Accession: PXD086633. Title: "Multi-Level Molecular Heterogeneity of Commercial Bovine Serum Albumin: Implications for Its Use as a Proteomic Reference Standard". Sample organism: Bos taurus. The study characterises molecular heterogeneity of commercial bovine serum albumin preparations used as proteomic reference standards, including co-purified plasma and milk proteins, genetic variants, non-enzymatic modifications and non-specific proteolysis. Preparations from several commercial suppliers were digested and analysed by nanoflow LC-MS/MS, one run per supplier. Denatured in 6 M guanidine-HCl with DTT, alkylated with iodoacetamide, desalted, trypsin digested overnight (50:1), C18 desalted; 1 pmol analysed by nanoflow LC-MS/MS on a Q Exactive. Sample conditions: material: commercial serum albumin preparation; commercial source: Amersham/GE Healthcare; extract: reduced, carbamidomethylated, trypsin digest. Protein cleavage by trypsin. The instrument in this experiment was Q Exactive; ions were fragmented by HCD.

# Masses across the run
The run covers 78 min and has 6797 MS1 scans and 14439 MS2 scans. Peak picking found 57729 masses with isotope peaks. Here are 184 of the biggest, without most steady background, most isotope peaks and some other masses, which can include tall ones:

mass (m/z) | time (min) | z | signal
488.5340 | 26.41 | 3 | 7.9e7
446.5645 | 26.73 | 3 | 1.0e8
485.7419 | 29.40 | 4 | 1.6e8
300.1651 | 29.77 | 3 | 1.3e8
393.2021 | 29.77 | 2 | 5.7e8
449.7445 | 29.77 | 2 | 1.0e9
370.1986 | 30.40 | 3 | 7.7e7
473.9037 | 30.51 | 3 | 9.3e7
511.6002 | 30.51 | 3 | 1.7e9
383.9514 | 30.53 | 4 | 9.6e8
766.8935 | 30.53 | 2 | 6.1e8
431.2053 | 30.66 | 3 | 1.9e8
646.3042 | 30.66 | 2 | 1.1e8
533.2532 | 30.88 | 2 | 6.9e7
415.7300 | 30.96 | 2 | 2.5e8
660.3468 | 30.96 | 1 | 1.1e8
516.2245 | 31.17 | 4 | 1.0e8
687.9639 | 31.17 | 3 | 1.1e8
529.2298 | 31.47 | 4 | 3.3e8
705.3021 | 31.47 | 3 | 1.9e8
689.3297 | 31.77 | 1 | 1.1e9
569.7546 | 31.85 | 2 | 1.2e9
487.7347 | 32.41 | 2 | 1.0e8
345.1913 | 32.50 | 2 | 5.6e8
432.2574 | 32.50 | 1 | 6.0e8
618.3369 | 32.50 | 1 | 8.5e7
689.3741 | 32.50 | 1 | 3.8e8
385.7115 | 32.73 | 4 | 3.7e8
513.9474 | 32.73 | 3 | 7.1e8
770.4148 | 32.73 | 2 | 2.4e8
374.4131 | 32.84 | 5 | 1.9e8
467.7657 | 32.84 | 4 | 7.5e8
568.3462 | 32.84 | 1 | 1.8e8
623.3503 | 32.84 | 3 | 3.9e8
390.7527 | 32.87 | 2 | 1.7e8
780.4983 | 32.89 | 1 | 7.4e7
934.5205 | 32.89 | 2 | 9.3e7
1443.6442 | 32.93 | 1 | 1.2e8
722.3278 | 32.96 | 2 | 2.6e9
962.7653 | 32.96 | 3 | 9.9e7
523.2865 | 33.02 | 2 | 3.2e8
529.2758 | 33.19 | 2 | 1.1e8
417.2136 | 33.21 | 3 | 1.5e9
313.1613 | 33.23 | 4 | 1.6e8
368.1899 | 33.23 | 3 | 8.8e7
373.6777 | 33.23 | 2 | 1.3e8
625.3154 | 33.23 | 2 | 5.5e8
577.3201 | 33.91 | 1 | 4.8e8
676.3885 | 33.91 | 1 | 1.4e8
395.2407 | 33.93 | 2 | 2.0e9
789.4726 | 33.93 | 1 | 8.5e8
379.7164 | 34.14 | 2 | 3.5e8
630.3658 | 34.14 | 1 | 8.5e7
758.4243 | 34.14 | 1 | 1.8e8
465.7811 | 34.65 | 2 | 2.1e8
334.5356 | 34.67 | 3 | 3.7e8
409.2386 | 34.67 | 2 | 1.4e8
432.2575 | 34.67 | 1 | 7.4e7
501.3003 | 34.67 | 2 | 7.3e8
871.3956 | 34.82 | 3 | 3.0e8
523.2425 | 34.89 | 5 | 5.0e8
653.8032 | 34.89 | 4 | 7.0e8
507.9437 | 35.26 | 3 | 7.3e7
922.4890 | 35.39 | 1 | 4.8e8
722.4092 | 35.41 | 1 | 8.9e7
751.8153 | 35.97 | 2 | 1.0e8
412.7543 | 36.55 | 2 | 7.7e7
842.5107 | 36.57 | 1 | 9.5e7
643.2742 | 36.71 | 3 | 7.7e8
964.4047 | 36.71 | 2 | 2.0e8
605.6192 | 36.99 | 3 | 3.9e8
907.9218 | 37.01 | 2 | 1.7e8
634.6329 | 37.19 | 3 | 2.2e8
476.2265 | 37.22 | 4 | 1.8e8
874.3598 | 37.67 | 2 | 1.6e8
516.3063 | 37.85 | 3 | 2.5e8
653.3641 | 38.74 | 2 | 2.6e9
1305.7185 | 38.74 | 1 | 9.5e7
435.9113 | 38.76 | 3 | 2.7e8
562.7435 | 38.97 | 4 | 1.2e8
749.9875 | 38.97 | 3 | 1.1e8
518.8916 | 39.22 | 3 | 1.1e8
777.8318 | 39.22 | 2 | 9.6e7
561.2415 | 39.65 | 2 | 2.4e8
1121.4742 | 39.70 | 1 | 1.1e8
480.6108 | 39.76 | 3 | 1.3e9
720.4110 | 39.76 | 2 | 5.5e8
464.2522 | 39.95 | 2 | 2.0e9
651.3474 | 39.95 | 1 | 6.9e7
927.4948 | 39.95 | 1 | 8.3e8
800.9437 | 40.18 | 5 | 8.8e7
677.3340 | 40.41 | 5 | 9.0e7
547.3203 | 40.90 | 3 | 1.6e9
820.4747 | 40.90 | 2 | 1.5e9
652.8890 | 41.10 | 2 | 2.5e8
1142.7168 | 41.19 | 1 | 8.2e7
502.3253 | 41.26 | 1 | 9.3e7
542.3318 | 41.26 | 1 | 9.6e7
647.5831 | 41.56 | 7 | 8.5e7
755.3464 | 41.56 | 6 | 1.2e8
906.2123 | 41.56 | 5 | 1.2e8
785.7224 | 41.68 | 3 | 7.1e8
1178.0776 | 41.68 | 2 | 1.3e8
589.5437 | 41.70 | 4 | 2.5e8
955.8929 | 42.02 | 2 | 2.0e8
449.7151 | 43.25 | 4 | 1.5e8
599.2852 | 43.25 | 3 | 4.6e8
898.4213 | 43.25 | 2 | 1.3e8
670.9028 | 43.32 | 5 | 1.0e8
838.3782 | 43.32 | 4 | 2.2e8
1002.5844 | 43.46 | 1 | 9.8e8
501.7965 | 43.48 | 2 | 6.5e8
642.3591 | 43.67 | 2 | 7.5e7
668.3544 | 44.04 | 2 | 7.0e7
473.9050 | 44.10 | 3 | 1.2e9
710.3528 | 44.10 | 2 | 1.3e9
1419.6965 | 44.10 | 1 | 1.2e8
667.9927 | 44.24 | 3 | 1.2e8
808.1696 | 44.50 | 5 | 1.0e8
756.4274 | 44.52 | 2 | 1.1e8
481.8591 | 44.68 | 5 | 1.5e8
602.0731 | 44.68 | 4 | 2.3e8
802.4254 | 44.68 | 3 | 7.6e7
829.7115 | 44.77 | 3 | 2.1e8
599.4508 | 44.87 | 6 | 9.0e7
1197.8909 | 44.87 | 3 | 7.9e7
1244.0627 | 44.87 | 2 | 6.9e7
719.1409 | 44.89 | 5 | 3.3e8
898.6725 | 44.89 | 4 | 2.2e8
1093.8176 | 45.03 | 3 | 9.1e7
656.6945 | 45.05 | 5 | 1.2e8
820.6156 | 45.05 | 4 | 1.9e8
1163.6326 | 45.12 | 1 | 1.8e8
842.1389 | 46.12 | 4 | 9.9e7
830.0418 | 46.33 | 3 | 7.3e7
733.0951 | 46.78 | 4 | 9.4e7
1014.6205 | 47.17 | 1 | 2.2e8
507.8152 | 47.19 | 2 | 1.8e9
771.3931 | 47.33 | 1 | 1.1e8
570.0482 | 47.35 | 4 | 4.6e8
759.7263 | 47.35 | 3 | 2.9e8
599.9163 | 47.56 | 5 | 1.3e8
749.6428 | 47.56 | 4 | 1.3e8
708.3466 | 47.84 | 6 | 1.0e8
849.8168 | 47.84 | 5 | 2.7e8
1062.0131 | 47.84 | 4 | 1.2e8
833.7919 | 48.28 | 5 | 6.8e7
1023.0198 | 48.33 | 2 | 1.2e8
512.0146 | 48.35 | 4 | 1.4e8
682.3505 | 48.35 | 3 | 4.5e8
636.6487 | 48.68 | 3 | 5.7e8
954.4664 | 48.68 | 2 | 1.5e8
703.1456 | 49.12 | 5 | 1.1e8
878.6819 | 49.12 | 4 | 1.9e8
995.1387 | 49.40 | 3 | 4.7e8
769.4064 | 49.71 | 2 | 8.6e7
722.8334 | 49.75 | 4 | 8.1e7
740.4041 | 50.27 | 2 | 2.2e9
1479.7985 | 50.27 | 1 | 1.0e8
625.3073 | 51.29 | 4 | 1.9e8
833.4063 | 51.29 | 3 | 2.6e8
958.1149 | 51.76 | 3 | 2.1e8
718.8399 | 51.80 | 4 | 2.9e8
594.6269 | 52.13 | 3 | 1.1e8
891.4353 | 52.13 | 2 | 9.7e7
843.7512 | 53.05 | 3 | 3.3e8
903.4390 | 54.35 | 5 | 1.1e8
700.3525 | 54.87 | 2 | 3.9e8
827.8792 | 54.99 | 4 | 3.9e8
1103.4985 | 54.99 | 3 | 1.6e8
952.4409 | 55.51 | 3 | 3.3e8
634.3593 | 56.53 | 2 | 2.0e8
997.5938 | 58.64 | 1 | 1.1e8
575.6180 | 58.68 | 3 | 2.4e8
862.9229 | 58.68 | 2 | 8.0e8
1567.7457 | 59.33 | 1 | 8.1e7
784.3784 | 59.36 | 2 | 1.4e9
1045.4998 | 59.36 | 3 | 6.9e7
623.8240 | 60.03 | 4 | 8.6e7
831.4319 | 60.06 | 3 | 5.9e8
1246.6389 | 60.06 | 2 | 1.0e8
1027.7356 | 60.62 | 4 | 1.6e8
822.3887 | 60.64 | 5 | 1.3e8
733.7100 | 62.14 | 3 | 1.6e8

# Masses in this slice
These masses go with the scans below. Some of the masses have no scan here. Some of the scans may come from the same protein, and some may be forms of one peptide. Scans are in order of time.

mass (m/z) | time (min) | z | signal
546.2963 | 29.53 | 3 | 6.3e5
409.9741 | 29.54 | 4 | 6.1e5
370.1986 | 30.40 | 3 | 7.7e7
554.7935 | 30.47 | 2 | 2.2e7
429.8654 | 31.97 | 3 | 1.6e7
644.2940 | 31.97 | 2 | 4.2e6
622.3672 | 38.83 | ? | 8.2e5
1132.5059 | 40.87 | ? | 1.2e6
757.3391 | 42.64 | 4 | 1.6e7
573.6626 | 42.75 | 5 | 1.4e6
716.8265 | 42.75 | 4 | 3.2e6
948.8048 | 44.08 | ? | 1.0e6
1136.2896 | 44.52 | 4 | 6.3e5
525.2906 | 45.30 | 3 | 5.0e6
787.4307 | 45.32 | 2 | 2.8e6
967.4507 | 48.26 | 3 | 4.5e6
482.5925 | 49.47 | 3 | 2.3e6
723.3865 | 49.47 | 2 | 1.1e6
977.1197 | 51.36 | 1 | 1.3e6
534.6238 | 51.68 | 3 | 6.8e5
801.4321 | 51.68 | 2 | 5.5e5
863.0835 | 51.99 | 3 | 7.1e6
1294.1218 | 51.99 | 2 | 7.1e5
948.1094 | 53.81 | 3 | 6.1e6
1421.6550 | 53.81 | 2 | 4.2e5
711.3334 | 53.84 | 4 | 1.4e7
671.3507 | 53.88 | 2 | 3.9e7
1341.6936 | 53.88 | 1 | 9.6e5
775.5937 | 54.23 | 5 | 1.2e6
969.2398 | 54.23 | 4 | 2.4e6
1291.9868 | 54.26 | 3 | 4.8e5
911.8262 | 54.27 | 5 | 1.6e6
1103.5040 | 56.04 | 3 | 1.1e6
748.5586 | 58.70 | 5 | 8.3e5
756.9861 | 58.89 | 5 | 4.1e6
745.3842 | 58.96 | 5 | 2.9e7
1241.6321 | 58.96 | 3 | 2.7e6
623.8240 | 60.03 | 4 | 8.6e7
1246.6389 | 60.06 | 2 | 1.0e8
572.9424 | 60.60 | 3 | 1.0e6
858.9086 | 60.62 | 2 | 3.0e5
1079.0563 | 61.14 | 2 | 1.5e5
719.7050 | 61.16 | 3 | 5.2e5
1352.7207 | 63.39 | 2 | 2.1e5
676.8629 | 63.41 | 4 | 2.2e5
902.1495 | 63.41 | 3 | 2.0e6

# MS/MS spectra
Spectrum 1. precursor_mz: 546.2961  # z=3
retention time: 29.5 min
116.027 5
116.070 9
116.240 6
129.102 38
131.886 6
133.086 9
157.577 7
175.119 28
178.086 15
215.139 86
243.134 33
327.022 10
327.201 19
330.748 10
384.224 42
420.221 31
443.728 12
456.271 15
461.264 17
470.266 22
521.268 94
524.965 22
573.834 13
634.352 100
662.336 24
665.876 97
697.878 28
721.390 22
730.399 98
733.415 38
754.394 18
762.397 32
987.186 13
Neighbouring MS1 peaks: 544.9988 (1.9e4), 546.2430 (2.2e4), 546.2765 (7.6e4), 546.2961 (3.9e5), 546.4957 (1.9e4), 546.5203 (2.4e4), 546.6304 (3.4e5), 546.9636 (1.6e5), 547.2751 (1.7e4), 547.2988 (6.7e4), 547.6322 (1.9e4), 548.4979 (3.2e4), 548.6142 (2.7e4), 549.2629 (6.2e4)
Likeliest peptide: IETM(ox)REKVLTSSAR
Conf.: 0.99
Protein: a variant or close relative of Albumin (ALB, P02769)
Peak assignments:
y1: 175.119
a2: 215.139
b2: 243.134
y4: 420.221
b7-H2O++: 443.728
y5: 521.268
precursor-CH4SO+++: 524.965
y10++: 573.834
y6: 634.352
y12-CH4SO++: 665.876
y12++: 697.878
y13-CH4SO++: 730.399
y7: 733.415
y13++: 762.397

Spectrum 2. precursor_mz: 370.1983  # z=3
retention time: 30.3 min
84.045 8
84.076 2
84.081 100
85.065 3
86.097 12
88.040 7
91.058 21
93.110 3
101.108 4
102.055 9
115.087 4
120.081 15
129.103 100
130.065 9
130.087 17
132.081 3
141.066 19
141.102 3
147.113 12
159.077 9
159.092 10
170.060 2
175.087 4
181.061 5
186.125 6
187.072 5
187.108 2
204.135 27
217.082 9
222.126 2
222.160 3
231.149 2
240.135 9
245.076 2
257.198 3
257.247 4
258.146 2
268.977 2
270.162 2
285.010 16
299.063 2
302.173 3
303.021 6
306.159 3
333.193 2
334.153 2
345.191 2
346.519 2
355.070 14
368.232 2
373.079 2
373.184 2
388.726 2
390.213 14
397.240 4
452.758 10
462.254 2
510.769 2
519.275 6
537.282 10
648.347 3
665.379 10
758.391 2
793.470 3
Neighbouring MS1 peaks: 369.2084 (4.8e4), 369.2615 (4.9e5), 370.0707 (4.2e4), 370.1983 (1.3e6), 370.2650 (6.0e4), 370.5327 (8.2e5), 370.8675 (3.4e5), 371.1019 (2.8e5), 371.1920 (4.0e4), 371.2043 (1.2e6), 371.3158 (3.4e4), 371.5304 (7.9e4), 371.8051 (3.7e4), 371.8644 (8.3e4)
Likeliest peptide: ADEKKFWGK
Conf.: 0.99
Protein: Albumin (ALB, P02769)
Peak assignments:
imm(E-H2O): 84.045
imm(K-NH3): 84.081
imm(D): 88.040
imm(K): 101.108
imm(E): 102.055
imm(F): 120.081
y1-H2O: 129.103
y1-NH3: 130.087
y1: 147.113
a2: 159.077
imm(W): 159.092
y2-H2O: 186.125
b2: 187.072
y2-NH3: 187.108
y2: 204.135
y5++: 333.193
y8+++: 346.519
y3-NH3: 373.184
y6-NH3++: 388.726
y3: 390.213
y6++: 397.240
y7-H2O++: 452.758
internal KFW: 462.254
y8++: 519.275
y4: 537.282
y5-NH3: 648.347
y5: 665.379
y6: 793.470

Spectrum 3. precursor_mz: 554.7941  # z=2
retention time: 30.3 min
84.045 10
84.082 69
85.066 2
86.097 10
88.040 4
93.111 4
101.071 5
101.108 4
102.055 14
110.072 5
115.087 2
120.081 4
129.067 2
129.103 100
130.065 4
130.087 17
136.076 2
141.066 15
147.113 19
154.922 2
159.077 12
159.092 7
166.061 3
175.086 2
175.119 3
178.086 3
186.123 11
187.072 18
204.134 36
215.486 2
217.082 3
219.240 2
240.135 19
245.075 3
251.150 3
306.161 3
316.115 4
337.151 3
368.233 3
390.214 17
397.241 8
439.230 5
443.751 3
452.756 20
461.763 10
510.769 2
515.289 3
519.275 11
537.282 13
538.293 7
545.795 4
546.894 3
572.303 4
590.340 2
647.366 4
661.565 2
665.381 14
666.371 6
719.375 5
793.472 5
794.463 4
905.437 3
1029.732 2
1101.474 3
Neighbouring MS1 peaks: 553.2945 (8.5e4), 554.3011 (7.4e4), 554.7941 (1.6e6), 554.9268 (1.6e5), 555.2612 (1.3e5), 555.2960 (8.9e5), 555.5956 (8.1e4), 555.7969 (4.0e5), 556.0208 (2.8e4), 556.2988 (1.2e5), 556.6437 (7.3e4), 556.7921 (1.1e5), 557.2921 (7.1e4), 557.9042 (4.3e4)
Same neutral mass as scan 2, in a different charge state and at about the same time. The peaks in common include scan 2's y1, y2, y3, y4, y5, y6, y6++ and y8++.
Likeliest peptide: ADEKKFWGK
Conf.: 0.99
Protein: Albumin (ALB, P02769)
Peak assignments:
imm(E-H2O): 84.045
imm(K-NH3): 84.082
imm(D): 88.040
imm(K): 101.108
imm(E): 102.055
imm(F): 120.081
y1-H2O: 129.103
y1-NH3: 130.087
y1: 147.113
a2: 159.077
imm(W): 159.092
y2-H2O: 186.123
b2: 187.072
y2: 204.134
b3: 316.115
y3: 390.214
y6++: 397.241
y7-H2O++: 452.756
y7++: 461.763
y8++: 519.275
y4: 537.282
b5: 572.303
y5: 665.381
b6: 719.375
y6: 793.472

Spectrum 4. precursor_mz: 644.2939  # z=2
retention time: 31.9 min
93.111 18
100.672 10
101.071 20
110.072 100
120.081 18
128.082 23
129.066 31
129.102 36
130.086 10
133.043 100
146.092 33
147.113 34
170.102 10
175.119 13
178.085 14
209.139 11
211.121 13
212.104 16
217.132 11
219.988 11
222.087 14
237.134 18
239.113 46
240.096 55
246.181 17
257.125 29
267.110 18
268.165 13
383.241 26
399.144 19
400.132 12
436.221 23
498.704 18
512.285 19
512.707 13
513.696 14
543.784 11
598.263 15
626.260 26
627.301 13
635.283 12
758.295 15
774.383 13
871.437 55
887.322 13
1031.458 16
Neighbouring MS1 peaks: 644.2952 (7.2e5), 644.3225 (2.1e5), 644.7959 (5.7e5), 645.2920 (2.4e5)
Likeliest peptide: QQC(cam)PFDEHVK
Conf.: 0.99
Protein: Albumin (ALB, P02769)
Peak assignments:
a1: 101.071
imm(H): 110.072
imm(F): 120.081
y1-H2O: 129.102
y1-NH3: 130.086
imm(C(cam)): 133.043
y1: 147.113
internal HV-CO: 209.139
internal HV: 237.134
b2-H2O: 239.113
b2-NH3: 240.096
y2: 246.181
b2: 257.125
internal EH: 267.110
y3: 383.241
b3-H2O: 399.144
b3-NH3: 400.132
y7++: 436.221
y4: 512.285
b8-H2O++: 512.707
internal PFDEH: 626.260
y5: 627.301
precursor-H2O++: 635.283
b6-H2O: 758.295
y6: 774.383
y7: 871.437
b7-H2O: 887.322
y8: 1031.458

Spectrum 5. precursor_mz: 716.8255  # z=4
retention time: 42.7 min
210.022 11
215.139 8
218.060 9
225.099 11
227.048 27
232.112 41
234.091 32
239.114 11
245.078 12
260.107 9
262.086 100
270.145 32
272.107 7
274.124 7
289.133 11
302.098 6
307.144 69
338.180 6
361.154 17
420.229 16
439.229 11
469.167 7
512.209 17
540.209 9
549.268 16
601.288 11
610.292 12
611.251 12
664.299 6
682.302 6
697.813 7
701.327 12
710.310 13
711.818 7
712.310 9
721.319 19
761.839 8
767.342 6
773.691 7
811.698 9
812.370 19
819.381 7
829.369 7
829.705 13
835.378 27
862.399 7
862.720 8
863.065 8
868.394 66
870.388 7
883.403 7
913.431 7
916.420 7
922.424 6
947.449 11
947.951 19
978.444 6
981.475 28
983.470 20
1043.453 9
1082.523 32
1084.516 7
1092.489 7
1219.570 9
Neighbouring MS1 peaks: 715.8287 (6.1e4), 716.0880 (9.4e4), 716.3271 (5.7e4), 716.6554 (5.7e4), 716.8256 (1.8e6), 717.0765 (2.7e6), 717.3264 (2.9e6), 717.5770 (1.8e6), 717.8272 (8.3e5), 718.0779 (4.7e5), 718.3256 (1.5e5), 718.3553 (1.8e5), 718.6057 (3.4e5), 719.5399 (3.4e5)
Likeliest peptide: TC(cam)VADESHAGC(cam)EKSLHTLFGDELC(cam)K
Conf.: 0.99
Protein: Albumin (ALB, P02769)
Peak assignments:
internal TL: 215.139
internal GC(cam): 218.060
internal SH: 225.099
internal C(cam)V-CO: 232.112
a2: 234.091
internal HT: 239.114
internal DE: 245.078
internal C(cam)V: 260.107
b2: 262.086
internal LC(cam): 274.124
y2-H2O: 289.133
internal GDE: 302.098
y2: 307.144
internal SLH: 338.180
b3: 361.154
y3: 420.229
internal SLHT: 439.229
internal DESH: 469.167
y4: 549.268
y10-H2O++: 601.288
y10++: 610.292
y5: 664.299
y18+++: 701.327
precursor-H2O++++: 712.310
y6: 721.319
y21+++: 811.698
y22+++: 835.378
y7: 868.394
y16++: 947.449
y16++ 13C: 947.951
y8: 981.475
y9: 1082.523
b20-NH3++: 1092.489
y10: 1219.570

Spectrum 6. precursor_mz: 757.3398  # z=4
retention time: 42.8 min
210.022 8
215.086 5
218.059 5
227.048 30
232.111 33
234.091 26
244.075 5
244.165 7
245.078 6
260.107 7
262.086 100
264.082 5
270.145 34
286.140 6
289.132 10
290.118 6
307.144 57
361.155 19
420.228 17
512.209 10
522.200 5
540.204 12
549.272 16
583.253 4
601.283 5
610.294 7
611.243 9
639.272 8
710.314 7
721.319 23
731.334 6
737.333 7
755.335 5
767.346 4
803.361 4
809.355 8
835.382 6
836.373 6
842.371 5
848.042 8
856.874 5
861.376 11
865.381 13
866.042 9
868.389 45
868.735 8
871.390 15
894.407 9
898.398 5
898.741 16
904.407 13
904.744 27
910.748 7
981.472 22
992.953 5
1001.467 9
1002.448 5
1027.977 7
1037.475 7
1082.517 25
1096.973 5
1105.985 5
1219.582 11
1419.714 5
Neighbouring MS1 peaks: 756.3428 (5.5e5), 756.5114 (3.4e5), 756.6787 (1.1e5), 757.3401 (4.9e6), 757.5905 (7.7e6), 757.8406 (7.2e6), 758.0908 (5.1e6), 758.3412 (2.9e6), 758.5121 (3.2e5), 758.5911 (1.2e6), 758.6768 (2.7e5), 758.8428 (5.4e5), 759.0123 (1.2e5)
Compared with scan 5, the neutral mass is about 162.06 Da heavier. The peaks in common include that scan's y3, y4, y6, y7, y8, y9, y10 and y10++.
Likeliest peptide: TC(cam)VADESHAGC(cam)EK(hex)SLHTLFGDELC(cam)K
Conf.: 0.75
Other possibilities: anything else (confidence 0.25)
Protein: Albumin (ALB, P02769), if the peptide is right
Peak assignments:
internal GC(cam): 218.059
internal C(cam)V-CO: 232.111
a2: 234.091
b2-H2O: 244.075
internal DE: 245.078
internal C(cam)V: 260.107
b2: 262.086
internal VAD: 286.140
y2-H2O: 289.132
y2-NH3: 290.118
y2: 307.144
b3: 361.155
y3: 420.228
y4: 549.272
y10-H2O++: 601.283
y10++: 610.294
y6: 721.319
y7: 868.389
y8: 981.472
y9: 1082.517
y10: 1219.582

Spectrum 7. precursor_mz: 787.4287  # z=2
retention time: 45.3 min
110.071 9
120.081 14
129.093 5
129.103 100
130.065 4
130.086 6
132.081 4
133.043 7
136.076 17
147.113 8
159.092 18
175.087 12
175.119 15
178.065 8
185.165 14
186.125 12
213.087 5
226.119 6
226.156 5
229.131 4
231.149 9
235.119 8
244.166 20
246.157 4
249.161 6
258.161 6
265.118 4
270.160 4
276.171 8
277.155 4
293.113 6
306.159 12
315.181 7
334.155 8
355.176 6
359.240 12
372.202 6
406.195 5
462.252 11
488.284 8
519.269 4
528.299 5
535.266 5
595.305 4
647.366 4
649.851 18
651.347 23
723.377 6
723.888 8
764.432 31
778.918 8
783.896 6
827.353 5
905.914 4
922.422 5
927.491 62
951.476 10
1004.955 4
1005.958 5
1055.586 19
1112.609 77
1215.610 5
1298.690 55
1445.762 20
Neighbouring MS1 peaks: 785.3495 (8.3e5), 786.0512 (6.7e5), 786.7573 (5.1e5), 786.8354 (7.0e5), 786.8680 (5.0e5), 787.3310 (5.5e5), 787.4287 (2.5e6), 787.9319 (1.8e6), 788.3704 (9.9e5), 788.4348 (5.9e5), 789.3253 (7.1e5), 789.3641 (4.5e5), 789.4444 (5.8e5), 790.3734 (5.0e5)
Likeliest peptide: KFWGKYLYEIAR
Conf.: 0.99
Protein: Albumin (ALB, P02769)
Peak assignments:
imm(F): 120.081
imm(Y): 136.076
imm(W): 159.092
y1: 175.119
internal GK: 186.125
y2-NH3: 229.131
y2: 246.157
internal YL-CO: 249.161
b2-H2O: 258.161
internal YE-CO: 265.118
b2: 276.171
internal YL: 277.155
internal YE: 293.113
internal FW-CO: 306.159
internal FW: 334.155
y3: 359.240
internal WGK: 372.202
internal LYE: 406.195
b3: 462.252
y4: 488.284
b4: 519.269
y8++: 528.299
internal WGKY: 535.266
b5: 647.366
y10++: 649.851
y5: 651.347
y11++: 723.377
y6: 764.432
precursor-NH3++: 778.918
y7: 927.491
y8: 1055.586
y9: 1112.609
b9: 1215.610
y10: 1298.690
y11: 1445.762

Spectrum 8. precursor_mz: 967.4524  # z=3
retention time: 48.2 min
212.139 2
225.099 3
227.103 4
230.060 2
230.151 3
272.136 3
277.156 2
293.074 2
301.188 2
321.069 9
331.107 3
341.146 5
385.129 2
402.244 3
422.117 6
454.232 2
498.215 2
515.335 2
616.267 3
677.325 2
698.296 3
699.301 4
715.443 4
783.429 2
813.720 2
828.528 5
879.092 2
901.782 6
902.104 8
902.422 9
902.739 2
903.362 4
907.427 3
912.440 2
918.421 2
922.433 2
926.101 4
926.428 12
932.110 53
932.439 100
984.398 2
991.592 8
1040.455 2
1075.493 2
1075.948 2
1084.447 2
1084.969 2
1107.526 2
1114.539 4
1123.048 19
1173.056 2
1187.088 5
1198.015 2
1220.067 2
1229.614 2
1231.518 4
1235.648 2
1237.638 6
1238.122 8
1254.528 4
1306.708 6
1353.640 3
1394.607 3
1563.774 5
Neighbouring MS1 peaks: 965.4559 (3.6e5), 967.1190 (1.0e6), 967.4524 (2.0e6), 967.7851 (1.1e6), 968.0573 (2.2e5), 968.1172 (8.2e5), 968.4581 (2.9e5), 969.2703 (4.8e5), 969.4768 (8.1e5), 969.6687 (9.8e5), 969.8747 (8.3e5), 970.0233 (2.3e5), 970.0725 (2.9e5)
Likeliest peptide: C(cam)C(cam)TK(ac)PESERM(ox)PC(cam)AEDYLSLILNR
Conf.: 0.90
Protein: a variant or close relative of Albumin (ALB, P02769)
Peak assignments:
y2-NH3: 272.136
a2: 293.074
b2: 321.069
y3: 402.244
b3: 422.117
y4: 515.335
y6: 715.443
y7: 828.528
y8: 991.592
b17-H2O++: 1084.447
y10: 1235.648
y11: 1306.708
y13: 1563.774

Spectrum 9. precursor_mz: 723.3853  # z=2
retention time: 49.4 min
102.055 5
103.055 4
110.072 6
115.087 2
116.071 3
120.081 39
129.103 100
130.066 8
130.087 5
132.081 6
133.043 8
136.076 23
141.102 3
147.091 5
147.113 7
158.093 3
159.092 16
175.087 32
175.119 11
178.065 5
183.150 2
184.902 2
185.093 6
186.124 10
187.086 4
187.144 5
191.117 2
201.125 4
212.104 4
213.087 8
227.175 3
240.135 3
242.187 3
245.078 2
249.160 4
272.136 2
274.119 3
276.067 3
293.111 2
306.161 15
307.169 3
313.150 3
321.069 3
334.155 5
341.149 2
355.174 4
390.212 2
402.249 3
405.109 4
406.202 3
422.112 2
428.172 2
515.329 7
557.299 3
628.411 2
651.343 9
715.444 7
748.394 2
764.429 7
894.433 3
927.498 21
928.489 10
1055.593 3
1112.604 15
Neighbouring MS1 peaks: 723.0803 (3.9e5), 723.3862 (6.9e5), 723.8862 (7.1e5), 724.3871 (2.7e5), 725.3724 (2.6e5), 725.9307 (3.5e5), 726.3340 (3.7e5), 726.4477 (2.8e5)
Relative to scan 7, the neutral mass is about 128.09 Da lighter. The peaks in common include scan 7's y1, y5, y6, y7, y8 and y9. Shifted by that mass: that scan's b3 to 334.155 (b2 here).
Likeliest peptide: FWGKYLYEIAR
Conf.: 0.99
Protein: Albumin (ALB, P02769)
Peak assignments:
imm(E): 102.055
imm(F): 120.081
imm(Y): 136.076
y1-NH3: 158.093
imm(W): 159.092
y1: 175.119
a2: 306.161
b2: 334.155
y5: 651.343
y6: 764.429
y7: 927.498
y8: 1055.593
y9: 1112.604
Probable second peptide in the scan: C(cam)C(cam)TKPESERM(ox)PC(cam)TEDYLSLILNR [z=4] - b2 321.069, y3 402.249, y4 515.329, y5 628.411, y6 715.444

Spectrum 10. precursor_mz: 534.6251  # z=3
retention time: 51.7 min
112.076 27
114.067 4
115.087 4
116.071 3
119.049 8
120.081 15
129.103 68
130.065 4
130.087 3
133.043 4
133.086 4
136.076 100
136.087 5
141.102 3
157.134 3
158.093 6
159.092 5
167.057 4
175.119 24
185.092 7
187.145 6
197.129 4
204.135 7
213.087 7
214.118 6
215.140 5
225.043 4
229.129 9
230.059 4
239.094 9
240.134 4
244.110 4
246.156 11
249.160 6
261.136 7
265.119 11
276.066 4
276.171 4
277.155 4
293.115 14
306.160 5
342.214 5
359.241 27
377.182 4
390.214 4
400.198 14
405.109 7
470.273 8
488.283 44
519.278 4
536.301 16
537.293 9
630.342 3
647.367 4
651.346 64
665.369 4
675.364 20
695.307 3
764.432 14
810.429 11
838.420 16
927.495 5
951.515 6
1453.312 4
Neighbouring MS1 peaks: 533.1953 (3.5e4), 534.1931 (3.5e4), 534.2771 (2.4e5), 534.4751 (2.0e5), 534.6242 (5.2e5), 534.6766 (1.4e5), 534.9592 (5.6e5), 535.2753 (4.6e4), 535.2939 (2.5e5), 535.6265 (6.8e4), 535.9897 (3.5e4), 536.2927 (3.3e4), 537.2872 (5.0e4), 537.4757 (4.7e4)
Relative to scan 7, this peptide measures about 28.01 Da heavier. The peaks in common include that scan's b4, y1, y2, y3, y4, y5, y6 and y7. Moved by the same mass: that scan's b5 to 675.364.
Likeliest peptide: KFWGK(fo)YLYEIAR
Conf.: 0.90
Protein: Albumin (ALB, P02769)
Peak assignments:
imm(F): 120.081
imm(Y): 136.076
y1-NH3: 158.093
imm(W): 159.092
y1: 175.119
internal GK(fo): 214.118
y2-NH3: 229.129
internal WG: 244.110
y2: 246.156
internal YL-CO: 249.160
internal YE-CO: 265.119
b2: 276.171
internal YL: 277.155
internal YE: 293.115
y3-NH3: 342.214
y3: 359.241
internal GK(fo)Y: 377.182
internal WGK(fo): 400.198
y4-H2O: 470.273
y4: 488.283
b4: 519.278
a5: 647.367
y5: 651.346
b5: 675.364
y6: 764.432
a6: 810.429
b6: 838.420
y7: 927.495
b7: 951.515

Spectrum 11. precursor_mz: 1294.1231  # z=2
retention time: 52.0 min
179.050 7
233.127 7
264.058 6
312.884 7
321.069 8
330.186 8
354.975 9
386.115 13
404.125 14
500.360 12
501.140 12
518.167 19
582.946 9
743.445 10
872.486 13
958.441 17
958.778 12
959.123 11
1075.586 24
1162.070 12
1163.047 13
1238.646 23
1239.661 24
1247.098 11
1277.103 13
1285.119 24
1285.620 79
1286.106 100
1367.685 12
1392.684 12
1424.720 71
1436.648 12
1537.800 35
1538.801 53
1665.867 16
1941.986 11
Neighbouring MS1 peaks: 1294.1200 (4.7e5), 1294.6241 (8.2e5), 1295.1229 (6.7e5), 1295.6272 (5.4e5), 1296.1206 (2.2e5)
Likeliest peptide: QNC(cam)DQFEKLGEYGFQNELIVR
Conf.: 0.99
Protein: a variant or close relative of Albumin (ALB, P02769)
Peak assignments:
b3-NH3: 386.115
internal C(cam)DQ: 404.125
y4: 500.360
b4-NH3: 501.140
b4: 518.167
y6: 743.445
y9: 1075.586
y10: 1238.646
precursor-H2O++: 1285.119
precursor-NH3++: 1285.620
y11: 1367.685
y12: 1424.720
y13: 1537.800
y13 13C: 1538.801
y14: 1665.867
y16: 1941.986

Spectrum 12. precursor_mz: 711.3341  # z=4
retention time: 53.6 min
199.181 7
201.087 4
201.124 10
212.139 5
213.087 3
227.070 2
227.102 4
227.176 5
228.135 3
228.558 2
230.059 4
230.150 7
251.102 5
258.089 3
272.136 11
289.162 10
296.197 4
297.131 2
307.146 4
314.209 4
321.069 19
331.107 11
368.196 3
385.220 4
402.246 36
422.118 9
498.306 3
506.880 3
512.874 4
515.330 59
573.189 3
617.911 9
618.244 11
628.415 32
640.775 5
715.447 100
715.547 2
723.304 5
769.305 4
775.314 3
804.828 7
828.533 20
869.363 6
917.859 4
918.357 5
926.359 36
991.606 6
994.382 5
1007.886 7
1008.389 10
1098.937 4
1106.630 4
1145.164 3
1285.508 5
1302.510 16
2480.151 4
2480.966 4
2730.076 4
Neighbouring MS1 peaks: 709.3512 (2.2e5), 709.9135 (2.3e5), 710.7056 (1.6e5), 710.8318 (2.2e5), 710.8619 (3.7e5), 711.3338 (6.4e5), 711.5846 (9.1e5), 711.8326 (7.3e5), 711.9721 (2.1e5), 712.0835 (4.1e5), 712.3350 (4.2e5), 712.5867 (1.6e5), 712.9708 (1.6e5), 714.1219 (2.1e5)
Compared with scan 8, the neutral mass is about 58.03 Da lighter. Shared peaks include scan 8's b2, b3, y3, y4, y6 and y7.
Likeliest peptide: C(cam)C(cam)TKPESERMPC(cam)AEDYLSLILNR
Conf.: 0.99
Protein: a variant or close relative of Albumin (ALB, P02769)
Peak assignments:
internal LI-CO: 199.181
internal AE: 201.087
internal LS: 201.124
internal TK-H2O: 212.139
internal PE: 227.102
internal LI: 227.176
internal LN: 228.135
internal TK: 230.150
internal PC(cam): 258.089
y2-NH3: 272.136
y2: 289.162
internal LSL-H2O: 296.197
internal LSL: 314.209
b2: 321.069
y3-NH3: 385.220
y3: 402.246
b3: 422.118
y4-NH3: 498.306
b12+++: 512.874
y4: 515.330
b15+++: 617.911
b15+++ 13C: 618.244
y5: 628.415
y6: 715.447
y7: 828.533
b15++: 926.359
b16++: 1007.886
b16++ 13C: 1008.389
b18-H2O++: 1098.937
y9: 1106.630

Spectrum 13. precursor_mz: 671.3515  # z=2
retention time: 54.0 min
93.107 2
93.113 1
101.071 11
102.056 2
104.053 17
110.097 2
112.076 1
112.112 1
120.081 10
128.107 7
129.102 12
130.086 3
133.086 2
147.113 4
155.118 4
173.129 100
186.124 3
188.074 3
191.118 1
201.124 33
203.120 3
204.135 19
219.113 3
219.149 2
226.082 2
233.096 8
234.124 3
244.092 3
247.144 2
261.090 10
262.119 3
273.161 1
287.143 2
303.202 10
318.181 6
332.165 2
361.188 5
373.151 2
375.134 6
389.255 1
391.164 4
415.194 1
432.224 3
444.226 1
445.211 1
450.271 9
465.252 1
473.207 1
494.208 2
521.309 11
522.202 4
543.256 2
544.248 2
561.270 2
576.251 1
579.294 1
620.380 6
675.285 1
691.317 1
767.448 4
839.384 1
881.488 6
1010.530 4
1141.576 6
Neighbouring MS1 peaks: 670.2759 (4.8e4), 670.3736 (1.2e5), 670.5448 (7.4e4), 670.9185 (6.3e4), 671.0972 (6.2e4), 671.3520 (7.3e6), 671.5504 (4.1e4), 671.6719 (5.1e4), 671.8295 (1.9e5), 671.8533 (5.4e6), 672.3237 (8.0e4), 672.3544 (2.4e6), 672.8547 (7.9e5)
Likeliest peptide: TVMENFVAFVGK
Conf.: 0.99
Protein: a variant or close relative of Albumin (ALB, P02769)
Peak assignments:
imm(E): 102.056
imm(M): 104.053
imm(F): 120.081
y1-H2O: 129.102
y1-NH3: 130.086
y1: 147.113
a2: 173.129
y2-H2O: 186.124
internal AF-CO: 191.118
b2: 201.124
y2: 204.135
internal AF: 219.113
internal FV-CO: 219.149
internal EN-H2O: 226.082
internal ME-CO: 233.096
internal NF-CO: 234.124
internal EN: 244.092
internal FV: 247.144
internal ME: 261.090
internal NF: 262.119
y3: 303.202
internal FVA: 318.181
b3: 332.165
internal NFV: 361.188
internal ENF-H2O: 373.151
internal MEN: 375.134
internal ENF: 391.164
internal NFVA: 432.224
y4: 450.271
internal FVAF: 465.252
y5: 521.309
internal MENF: 522.202
y6: 620.380
y7: 767.448
y8: 881.488
y9: 1010.530
y10: 1141.576

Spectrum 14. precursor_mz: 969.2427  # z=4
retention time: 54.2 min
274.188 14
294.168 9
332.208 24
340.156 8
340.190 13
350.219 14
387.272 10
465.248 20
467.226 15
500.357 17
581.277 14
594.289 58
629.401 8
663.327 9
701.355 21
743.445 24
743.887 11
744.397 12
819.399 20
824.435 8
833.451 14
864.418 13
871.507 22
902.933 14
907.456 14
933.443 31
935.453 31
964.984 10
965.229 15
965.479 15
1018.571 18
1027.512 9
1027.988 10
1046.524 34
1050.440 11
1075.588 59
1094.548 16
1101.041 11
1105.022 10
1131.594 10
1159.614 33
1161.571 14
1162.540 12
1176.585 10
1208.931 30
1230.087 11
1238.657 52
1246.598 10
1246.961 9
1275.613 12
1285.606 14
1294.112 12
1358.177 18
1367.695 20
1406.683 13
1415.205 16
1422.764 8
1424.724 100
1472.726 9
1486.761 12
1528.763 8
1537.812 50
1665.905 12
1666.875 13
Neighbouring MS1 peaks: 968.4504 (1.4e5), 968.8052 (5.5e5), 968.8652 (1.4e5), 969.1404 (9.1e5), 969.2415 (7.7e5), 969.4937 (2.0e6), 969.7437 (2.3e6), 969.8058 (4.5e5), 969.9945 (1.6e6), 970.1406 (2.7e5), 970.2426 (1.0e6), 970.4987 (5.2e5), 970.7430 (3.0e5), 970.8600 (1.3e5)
Against scan 11, this peptide measures about 1286.71 Da heavier. Recurring here: scan 11's y4, y6, y9, y10, y11, y12 and y13.
Likeliest peptide: HLVDEPQNLIKQNC(cam)DQFEKLGEYGFQNELIVR
Conf.: 0.99
Protein: a variant or close relative of Albumin (ALB, P02769)
Peak assignments:
y2: 274.188
b3-H2O: 332.208
b3: 350.219
y3: 387.272
b4: 465.248
b8++: 467.226
y4: 500.357
b5: 594.289
y5: 629.401
y6: 743.445
b7: 819.399
y14++: 833.451
y7: 871.507
b15++: 902.933
b8: 933.443
precursor-NH3++++: 964.984
precursor-NH3++++ 13C: 965.229
precursor-NH3++++ 13C2: 965.479
y8: 1018.571
b9: 1046.524
y9: 1075.588
b18++: 1105.022
b10: 1159.614
y20++: 1230.087
y10: 1238.657
y21-NH3++: 1285.606
y21++: 1294.112
y22++: 1358.177
y11: 1367.695
y12: 1424.724
y13: 1537.812
y14: 1665.905

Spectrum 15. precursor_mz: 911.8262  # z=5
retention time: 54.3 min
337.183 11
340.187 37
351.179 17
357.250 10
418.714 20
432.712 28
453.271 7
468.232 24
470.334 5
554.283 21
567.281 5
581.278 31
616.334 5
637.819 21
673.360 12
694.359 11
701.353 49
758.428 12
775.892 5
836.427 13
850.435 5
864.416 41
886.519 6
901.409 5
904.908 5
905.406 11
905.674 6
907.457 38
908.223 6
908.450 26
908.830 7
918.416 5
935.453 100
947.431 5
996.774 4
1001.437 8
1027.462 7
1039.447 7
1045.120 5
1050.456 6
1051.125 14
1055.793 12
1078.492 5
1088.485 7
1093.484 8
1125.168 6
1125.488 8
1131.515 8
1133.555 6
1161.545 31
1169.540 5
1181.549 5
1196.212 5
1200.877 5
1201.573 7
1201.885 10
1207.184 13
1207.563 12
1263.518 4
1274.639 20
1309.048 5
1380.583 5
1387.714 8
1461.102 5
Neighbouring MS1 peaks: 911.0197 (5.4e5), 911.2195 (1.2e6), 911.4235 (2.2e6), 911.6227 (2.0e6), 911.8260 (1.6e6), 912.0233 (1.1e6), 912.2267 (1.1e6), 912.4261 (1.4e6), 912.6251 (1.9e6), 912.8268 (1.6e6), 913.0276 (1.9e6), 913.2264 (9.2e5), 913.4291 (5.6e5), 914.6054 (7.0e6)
Likeliest peptide: RHPYFYAPELLYYANK(ac)YNGVFQEC(cam)C(cam)QAEDKGAC(cam)LLPK
Conf.: 0.90
Protein: Albumin (ALB, P02769)
Peak assignments:
internal PEL: 340.187
b5++: 351.179
y3: 357.250
b6++: 432.712
internal PELL: 453.271
b7++: 468.232
y4: 470.334
b4: 554.283
b9++: 581.278
internal PELLY: 616.334
b10++: 637.819
a5: 673.360
b11++: 694.359
b5: 701.353
y7: 758.428
b12++: 775.892
b6: 864.416
y8: 886.519
a7: 907.457
precursor-H2O^5: 908.223
b7-NH3: 918.416
b7: 935.453
y17++: 1027.462
a9: 1133.555
b9: 1161.545
y30+++: 1207.563
b10: 1274.639
b11: 1387.714

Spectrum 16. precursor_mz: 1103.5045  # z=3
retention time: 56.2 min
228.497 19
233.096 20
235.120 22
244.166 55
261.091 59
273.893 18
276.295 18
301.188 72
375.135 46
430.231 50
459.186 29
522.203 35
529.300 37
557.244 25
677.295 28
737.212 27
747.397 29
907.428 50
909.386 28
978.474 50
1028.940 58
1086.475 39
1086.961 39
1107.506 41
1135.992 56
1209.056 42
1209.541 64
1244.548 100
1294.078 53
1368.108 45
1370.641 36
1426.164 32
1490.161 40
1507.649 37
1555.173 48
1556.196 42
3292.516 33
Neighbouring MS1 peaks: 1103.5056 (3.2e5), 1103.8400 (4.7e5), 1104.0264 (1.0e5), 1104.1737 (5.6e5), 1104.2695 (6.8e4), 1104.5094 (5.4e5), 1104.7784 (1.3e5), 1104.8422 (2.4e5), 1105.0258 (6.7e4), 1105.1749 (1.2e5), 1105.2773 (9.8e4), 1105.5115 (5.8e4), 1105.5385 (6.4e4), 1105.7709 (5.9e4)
Likeliest peptide: TVMENFVAFVDKC(cam)C(cam)AADDKEAC(cam)FAVEGPK
Conf.: 0.85
Other possibilities: anything else (confidence 0.15)
Protein: Albumin (ALB, P02769)
Peak assignments:
internal ME-CO: 233.096
y2: 244.166
internal ME: 261.091
y3: 301.188
internal MEN: 375.135
y4: 430.231
internal MENF: 522.203
y5: 529.300
b5-H2O: 557.244
y7: 747.397
y8: 907.428
y9: 978.474
b18-NH3++: 1028.940
y10: 1107.506
y21++: 1209.056
y22++: 1244.548
y23++: 1294.078

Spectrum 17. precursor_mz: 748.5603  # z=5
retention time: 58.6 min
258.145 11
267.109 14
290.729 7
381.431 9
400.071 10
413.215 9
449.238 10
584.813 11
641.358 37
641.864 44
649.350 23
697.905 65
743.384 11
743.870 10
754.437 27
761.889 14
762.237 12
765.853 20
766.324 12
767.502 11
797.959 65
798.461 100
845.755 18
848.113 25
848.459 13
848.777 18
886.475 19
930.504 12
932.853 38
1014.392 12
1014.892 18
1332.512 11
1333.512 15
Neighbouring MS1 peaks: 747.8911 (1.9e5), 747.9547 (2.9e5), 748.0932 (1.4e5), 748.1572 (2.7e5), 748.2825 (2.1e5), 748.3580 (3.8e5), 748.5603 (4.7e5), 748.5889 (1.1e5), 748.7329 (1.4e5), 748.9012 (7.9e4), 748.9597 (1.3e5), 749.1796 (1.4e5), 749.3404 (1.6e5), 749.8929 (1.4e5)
Likeliest peptide: C(cam)C(cam)TKPESERM(ox)PC(cam)AEDYLSLILNRLC(cam)VLHEK via the M+1 peak
Conf.: 0.45
Other possibilities: C(cam)C(cam)TKP(ox)ESERMPC(cam)AEDYLSLILNRLC(cam)VLHEK via the M+1 peak (confidence 0.05); C(cam)C(cam)TKPESERMP(ox)C(cam)AEDYLSLILNRLC(cam)VLHEK via the M+1 peak (confidence 0.05); anything else (confidence 0.45)
Protein: a variant or close relative of Albumin (ALB, P02769), if the peptide is right
Peak assignments (best match):
y2-H2O: 258.145
y3: 413.215
y9++: 584.813
y10++: 641.358
y10++ 13C: 641.864
y11++: 697.905
y12++: 754.437
y13++: 797.959
y13++ 13C: 798.461

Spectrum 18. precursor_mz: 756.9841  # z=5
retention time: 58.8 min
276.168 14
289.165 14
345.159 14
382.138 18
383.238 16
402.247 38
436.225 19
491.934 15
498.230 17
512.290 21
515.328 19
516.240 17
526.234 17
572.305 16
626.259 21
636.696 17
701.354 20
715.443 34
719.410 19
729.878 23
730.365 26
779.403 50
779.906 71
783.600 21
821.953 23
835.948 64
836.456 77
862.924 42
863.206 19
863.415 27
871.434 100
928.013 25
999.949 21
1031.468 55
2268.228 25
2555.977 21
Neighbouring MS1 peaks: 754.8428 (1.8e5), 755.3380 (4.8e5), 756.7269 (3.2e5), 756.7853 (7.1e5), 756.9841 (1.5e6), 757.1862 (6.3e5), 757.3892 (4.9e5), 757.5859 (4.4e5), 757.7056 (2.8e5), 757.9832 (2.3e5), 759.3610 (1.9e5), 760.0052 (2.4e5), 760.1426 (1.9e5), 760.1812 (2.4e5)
Likeliest peptide: FKDLGEEHFK(cm)GLVLIAFSQYLQQC(cam)PFDEHVK
Conf.: 0.25
Other possibilities: FK(cm)DLGEEHFKGLVLIAFSQYLQQC(cam)PFDEHVK (confidence 0.10); anything else (confidence 0.65)
Protein: Albumin (ALB, P02769), if the peptide is right
Peak assignments (best match):
b2: 276.168
internal DEH: 382.138
y3: 383.238
y7++: 436.225
y4: 512.290
y8++: 516.240
internal FSQY: 526.234
internal PFDEH: 626.259
b12++: 730.365
b13++: 779.906
b14++: 836.456
y7: 871.434
y8: 1031.468

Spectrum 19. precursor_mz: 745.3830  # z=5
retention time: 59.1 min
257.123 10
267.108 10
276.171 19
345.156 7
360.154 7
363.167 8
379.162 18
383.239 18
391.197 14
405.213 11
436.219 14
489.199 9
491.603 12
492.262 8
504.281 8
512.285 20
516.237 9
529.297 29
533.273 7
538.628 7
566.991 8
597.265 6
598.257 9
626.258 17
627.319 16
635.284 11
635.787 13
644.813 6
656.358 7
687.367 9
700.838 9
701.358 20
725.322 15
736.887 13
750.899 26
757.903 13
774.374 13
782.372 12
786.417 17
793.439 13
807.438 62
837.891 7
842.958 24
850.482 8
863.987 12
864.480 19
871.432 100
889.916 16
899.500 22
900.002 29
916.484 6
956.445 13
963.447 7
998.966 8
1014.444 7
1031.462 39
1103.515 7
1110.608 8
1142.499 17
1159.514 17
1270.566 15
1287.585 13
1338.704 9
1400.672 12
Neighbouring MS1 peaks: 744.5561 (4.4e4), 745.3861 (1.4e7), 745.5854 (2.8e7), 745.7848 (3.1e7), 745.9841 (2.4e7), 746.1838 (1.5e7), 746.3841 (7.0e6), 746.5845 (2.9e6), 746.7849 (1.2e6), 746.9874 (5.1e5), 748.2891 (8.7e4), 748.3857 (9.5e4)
Compared with scan 4, this peptide measures about 2435.31 Da heavier. Recurring here: scan 4's y3, y4, y6, y7, y7++ and y8.
Likeliest peptide: FKDLGEEHFKGLVLIAFSQYLQQC(cam)PFDEHVK
Conf.: 0.99
Protein: Albumin (ALB, P02769)
Peak assignments:
internal QQ: 257.123
internal EH: 267.108
b2: 276.171
internal FSQ-H2O: 345.156
internal PFD: 360.154
internal FSQ: 363.167
internal SQY: 379.162
y3: 383.239
b3: 391.197
internal QYL: 405.213
y7++: 436.219
internal PFDE: 489.199
b4: 504.281
y4: 512.285
y8++: 516.237
internal QYLQ: 533.273
b14+++: 538.628
internal PFDEH: 626.258
y5: 627.319
y10-H2O++: 635.284
y10-NH3++: 635.787
b11++: 644.813
y11++: 700.838
b12++: 701.358
internal PFDEHV: 725.322
b13++: 750.899
y6: 774.374
y12++: 782.372
b14++: 807.438
y13-NH3++: 837.891
b15++: 863.987
y7: 871.432
y14++: 889.916
b16++: 899.500
b16++ 13C: 900.002
b8: 956.445
y15++: 963.447
y16++: 998.966
y8-NH3: 1014.444
y8: 1031.462
b9: 1103.515
y9-NH3: 1142.499
y9: 1159.514
y10-NH3: 1270.566
y10: 1287.585
y11: 1400.672

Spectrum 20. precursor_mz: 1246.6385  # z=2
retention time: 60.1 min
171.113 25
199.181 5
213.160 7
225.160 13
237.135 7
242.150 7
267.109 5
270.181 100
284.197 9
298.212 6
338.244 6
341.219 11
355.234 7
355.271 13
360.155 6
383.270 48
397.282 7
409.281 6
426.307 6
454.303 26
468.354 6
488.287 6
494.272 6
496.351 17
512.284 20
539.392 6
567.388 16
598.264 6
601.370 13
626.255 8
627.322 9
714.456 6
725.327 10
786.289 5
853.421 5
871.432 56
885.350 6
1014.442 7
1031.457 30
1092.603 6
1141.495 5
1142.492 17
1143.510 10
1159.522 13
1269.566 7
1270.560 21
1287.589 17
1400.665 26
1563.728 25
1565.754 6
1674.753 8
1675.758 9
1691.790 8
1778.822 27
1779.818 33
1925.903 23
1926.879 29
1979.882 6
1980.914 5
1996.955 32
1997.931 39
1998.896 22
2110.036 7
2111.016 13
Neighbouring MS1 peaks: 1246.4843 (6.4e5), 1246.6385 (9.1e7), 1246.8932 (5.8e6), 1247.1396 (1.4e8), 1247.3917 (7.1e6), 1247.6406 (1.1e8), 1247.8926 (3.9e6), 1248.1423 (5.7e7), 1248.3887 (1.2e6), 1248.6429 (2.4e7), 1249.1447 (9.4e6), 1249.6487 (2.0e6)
Against scan 4, the neutral mass is about 1204.69 Da heavier. Recurring here: that scan's y4, y7 and y8.
Likeliest peptide: GLVLIAFSQYLQQC(cam)PFDEHVK
Conf.: 0.99
Protein: Albumin (ALB, P02769)
Peak assignments:
b2: 171.113
internal LV: 213.160
internal HV: 237.135
internal LQ: 242.150
internal EH: 267.109
b3: 270.181
internal LIA: 298.212
a4: 355.271
internal PFD: 360.155
b4: 383.270
internal VLIA: 397.282
a5: 468.354
y4-H2O: 494.272
b5: 496.351
y4: 512.284
a6: 539.392
b6: 567.388
internal PFDEH: 626.255
b7: 714.456
internal PFDEHV: 725.327
y7-H2O: 853.421
y7: 871.432
y8-NH3: 1014.442
y8: 1031.457
b10: 1092.603
y9-NH3: 1142.492
y9: 1159.522
y10-H2O: 1269.566
y10-NH3: 1270.560
y10: 1287.589
y11: 1400.665
y12: 1563.728
y13-NH3: 1674.753
y13-NH3 13C: 1675.758
y13: 1691.790
y14: 1778.822
y14 13C: 1779.818
y15: 1925.903
b18: 2110.036

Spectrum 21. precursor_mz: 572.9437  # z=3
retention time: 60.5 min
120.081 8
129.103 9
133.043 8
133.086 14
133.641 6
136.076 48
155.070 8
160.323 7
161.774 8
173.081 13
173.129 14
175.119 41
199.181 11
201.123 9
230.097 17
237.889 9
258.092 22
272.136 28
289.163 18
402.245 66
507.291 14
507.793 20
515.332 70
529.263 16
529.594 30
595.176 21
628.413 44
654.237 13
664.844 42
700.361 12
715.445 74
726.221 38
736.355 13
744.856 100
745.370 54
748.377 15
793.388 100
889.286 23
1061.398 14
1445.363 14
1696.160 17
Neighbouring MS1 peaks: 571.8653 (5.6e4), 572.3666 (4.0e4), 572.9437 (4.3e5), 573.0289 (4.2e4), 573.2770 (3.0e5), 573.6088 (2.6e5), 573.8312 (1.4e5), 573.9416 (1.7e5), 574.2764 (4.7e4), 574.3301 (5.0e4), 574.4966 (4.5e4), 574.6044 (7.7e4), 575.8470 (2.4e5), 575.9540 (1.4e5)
Relative to scan 12, this peptide measures about 1125.50 Da lighter. Recurring here: that scan's y2, y3, y4, y5 and y6.
Likeliest peptide: MPC(cam)AEDYLSLILNR with a sodium ion in place of a proton (+21.982 Da); the site is not settled
Conf.: 0.90
Protein: a variant or close relative of Albumin (ALB, P02769)
Peak assignments:
imm(C(cam)): 133.043
imm(Y): 136.076
internal LS-CO: 173.129
y1: 175.119
internal LS: 201.123
internal PC(cam)-CO: 230.097
internal PC(cam): 258.092
y2-NH3: 272.136
y2: 289.163
y3: 402.245
y4: 515.332
y13+++: 529.263
y13+++ 13C: 529.594
y5: 628.413
y11++: 664.844
y6: 715.445
b6: 726.221
y12-NH3++: 736.355
y12++: 744.856
y13++: 793.388
b7: 889.286

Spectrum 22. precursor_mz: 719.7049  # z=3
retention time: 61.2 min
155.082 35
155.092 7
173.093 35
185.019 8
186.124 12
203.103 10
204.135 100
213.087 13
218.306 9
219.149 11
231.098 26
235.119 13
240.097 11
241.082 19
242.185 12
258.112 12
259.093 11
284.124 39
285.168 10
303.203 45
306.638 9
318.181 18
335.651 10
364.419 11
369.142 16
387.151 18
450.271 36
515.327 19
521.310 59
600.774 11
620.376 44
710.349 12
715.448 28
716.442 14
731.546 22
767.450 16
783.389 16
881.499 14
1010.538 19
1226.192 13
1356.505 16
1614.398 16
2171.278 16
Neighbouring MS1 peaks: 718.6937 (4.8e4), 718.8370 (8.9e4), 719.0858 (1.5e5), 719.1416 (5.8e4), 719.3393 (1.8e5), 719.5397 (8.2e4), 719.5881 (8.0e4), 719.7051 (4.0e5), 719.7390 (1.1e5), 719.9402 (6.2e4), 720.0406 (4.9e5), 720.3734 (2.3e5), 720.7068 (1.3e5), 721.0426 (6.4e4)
Compared with scan 13, the neutral mass is about 815.40 Da heavier. Shared peaks include that scan's y2, y3, y4, y5, y6, y7, y8 and y9.
Likeliest peptide: ATEEQLKTVM(ox)ENFVAFVGK
Conf.: 0.99
Protein: a variant or close relative of Albumin (ALB, P02769)
Peak assignments:
b2-H2O: 155.082
b2: 173.093
y2-H2O: 186.124
internal TE-CO: 203.103
y2: 204.135
internal TE-H2O: 213.087
internal TE: 231.098
internal EE-H2O: 241.082
internal LK: 242.185
internal EE: 259.093
b3-H2O: 284.124
y3: 303.203
internal FVA: 318.181
internal EEQ-H2O: 369.142
internal EEQ: 387.151
y4: 450.271
y5: 521.310
y6: 620.376
y7: 767.450
b7-NH3: 783.389
y8: 881.499
y9: 1010.538

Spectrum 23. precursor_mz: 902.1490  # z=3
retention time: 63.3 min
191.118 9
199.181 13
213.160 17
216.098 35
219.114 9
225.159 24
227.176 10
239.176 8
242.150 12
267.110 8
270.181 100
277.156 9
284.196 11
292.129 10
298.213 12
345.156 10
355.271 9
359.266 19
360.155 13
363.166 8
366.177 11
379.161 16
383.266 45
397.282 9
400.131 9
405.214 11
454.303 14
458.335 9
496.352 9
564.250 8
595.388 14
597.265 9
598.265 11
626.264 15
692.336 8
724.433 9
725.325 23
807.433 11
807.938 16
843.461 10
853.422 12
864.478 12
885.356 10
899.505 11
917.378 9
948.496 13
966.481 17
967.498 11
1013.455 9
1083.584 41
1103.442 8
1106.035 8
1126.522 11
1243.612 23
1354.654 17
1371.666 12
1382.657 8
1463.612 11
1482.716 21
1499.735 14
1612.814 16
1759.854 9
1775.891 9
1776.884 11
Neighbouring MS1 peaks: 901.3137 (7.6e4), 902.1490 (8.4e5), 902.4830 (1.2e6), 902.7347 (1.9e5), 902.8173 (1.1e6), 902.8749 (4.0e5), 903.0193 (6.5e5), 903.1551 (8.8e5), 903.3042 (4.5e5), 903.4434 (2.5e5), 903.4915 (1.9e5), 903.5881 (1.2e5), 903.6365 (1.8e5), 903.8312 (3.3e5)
Compared with scan 20, this peptide measures about 212.16 Da heavier. Recurring here: scan 20's b3, b4 and b5. Moved by the same mass: that scan's y4 to 724.433 (y6 here), y7 to 1083.584 (y9 here), y8 to 1243.612 (y10 here), y9 to 1371.666 (y11 here), y10 to 1499.735 (y12 here).
Likeliest peptide: GLVLIAFSQYLQQC(cam)PFDEHVKLV
Conf.: 0.99
Protein: Albumin (ALB, P02769)
Peak assignments:
y2-H2O: 213.160
b3: 270.181
internal LIA: 298.213
internal FSQ-H2O: 345.156
a4: 355.271
y3: 359.266
internal PFD: 360.155
internal FSQ: 363.166
internal EHV: 366.177
internal SQY: 379.161
b4: 383.266
internal VLIA: 397.282
internal QYL: 405.214
y4: 458.335
b5: 496.352
y5: 595.388
y6: 724.433
internal PFDEHV: 725.325
y9: 1083.584
y10: 1243.612
y11-NH3: 1354.654
y11: 1371.666
y12-NH3: 1482.716
y12: 1499.735
y13: 1612.814
y14: 1775.891
y14 13C: 1776.884

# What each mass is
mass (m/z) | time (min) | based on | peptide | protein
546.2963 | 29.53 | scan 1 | IETM(ox)REKVLTSSAR | a variant or close relative of ALB
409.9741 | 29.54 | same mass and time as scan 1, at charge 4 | IETM(ox)REKVLTSSAR | a variant or close relative of ALB
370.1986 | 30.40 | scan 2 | ADEKKFWGK | ALB
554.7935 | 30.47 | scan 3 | ADEKKFWGK | ALB
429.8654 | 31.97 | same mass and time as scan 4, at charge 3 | QQC(cam)PFDEHVK | ALB
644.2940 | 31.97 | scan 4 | QQC(cam)PFDEHVK | ALB
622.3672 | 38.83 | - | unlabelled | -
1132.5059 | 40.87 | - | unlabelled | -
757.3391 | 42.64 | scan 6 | TC(cam)VADESHAGC(cam)EK(hex)SLHTLFGDELC(cam)K (uncertain) | ALB, if the peptide is right
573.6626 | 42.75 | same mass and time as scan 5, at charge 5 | TC(cam)VADESHAGC(cam)EKSLHTLFGDELC(cam)K | ALB
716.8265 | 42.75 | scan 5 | TC(cam)VADESHAGC(cam)EKSLHTLFGDELC(cam)K | ALB
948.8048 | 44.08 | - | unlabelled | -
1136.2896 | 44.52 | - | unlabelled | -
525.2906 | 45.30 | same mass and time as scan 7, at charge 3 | KFWGKYLYEIAR | ALB
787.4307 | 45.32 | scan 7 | KFWGKYLYEIAR | ALB
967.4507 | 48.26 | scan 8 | C(cam)C(cam)TK(ac)PESERM(ox)PC(cam)AEDYLSLILNR | a variant or close relative of ALB
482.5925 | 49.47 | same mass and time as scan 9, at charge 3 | FWGKYLYEIAR | ALB
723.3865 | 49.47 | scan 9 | FWGKYLYEIAR | ALB
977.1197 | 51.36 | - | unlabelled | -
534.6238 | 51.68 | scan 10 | KFWGK(fo)YLYEIAR | ALB
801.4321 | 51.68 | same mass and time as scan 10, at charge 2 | KFWGK(fo)YLYEIAR | ALB
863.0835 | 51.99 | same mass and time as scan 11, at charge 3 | QNC(cam)DQFEKLGEYGFQNELIVR | a variant or close relative of ALB
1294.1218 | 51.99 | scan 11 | QNC(cam)DQFEKLGEYGFQNELIVR | a variant or close relative of ALB
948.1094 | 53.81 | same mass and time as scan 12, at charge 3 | C(cam)C(cam)TKPESERMPC(cam)AEDYLSLILNR | a variant or close relative of ALB
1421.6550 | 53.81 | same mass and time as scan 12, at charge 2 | C(cam)C(cam)TKPESERMPC(cam)AEDYLSLILNR | a variant or close relative of ALB
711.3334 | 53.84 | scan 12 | C(cam)C(cam)TKPESERMPC(cam)AEDYLSLILNR | a variant or close relative of ALB
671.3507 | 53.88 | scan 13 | TVMENFVAFVGK | a variant or close relative of ALB
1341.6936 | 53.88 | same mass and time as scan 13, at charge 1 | TVMENFVAFVGK | a variant or close relative of ALB
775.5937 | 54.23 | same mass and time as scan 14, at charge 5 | HLVDEPQNLIKQNC(cam)DQFEKLGEYGFQNELIVR | a variant or close relative of ALB
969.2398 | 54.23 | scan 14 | HLVDEPQNLIKQNC(cam)DQFEKLGEYGFQNELIVR | a variant or close relative of ALB
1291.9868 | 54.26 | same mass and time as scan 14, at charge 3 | HLVDEPQNLIKQNC(cam)DQFEKLGEYGFQNELIVR | a variant or close relative of ALB
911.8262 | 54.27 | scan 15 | RHPYFYAPELLYYANK(ac)YNGVFQEC(cam)C(cam)QAEDKGAC(cam)LLPK | ALB
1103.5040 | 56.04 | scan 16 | TVMENFVAFVDKC(cam)C(cam)AADDKEAC(cam)FAVEGPK | ALB
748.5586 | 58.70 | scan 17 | C(cam)C(cam)TKPESERM(ox)PC(cam)AEDYLSLILNRLC(cam)VLHEK via the M+1 peak (only a guess) | a variant or close relative of ALB, if the peptide is right
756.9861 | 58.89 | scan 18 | FKDLGEEHFK(cm)GLVLIAFSQYLQQC(cam)PFDEHVK (only a guess) | ALB, if the peptide is right
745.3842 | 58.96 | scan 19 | FKDLGEEHFKGLVLIAFSQYLQQC(cam)PFDEHVK | ALB
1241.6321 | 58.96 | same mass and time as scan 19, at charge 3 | FKDLGEEHFKGLVLIAFSQYLQQC(cam)PFDEHVK | ALB
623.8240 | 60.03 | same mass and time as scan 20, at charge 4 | GLVLIAFSQYLQQC(cam)PFDEHVK | ALB
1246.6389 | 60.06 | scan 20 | GLVLIAFSQYLQQC(cam)PFDEHVK | ALB
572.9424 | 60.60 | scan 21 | MPC(cam)AEDYLSLILNR plus a sodium ion in place of a proton (+21.982 Da), site not determined | a variant or close relative of ALB
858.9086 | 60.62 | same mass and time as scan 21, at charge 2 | MPC(cam)AEDYLSLILNR + a sodium ion in place of a proton (+21.982 Da) (site open) | a variant or close relative of ALB
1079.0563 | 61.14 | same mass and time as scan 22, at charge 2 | ATEEQLKTVM(ox)ENFVAFVGK | a variant or close relative of ALB
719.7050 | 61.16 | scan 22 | ATEEQLKTVM(ox)ENFVAFVGK | a variant or close relative of ALB
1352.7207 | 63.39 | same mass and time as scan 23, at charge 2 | GLVLIAFSQYLQQC(cam)PFDEHVKLV | ALB
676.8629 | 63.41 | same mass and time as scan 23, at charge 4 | GLVLIAFSQYLQQC(cam)PFDEHVKLV | ALB
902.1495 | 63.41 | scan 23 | GLVLIAFSQYLQQC(cam)PFDEHVKLV | ALB

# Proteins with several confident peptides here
- Scans 1, 2, 3, 4, 5, 7, 8, 9, 10, 11, 12, 13, 14, 15, 16, 19, 20, 21, 22 and 23: 17 peptides of Albumin (ALB, P02769) or of its close relatives. Scans 6, 17 and 18 may belong here too.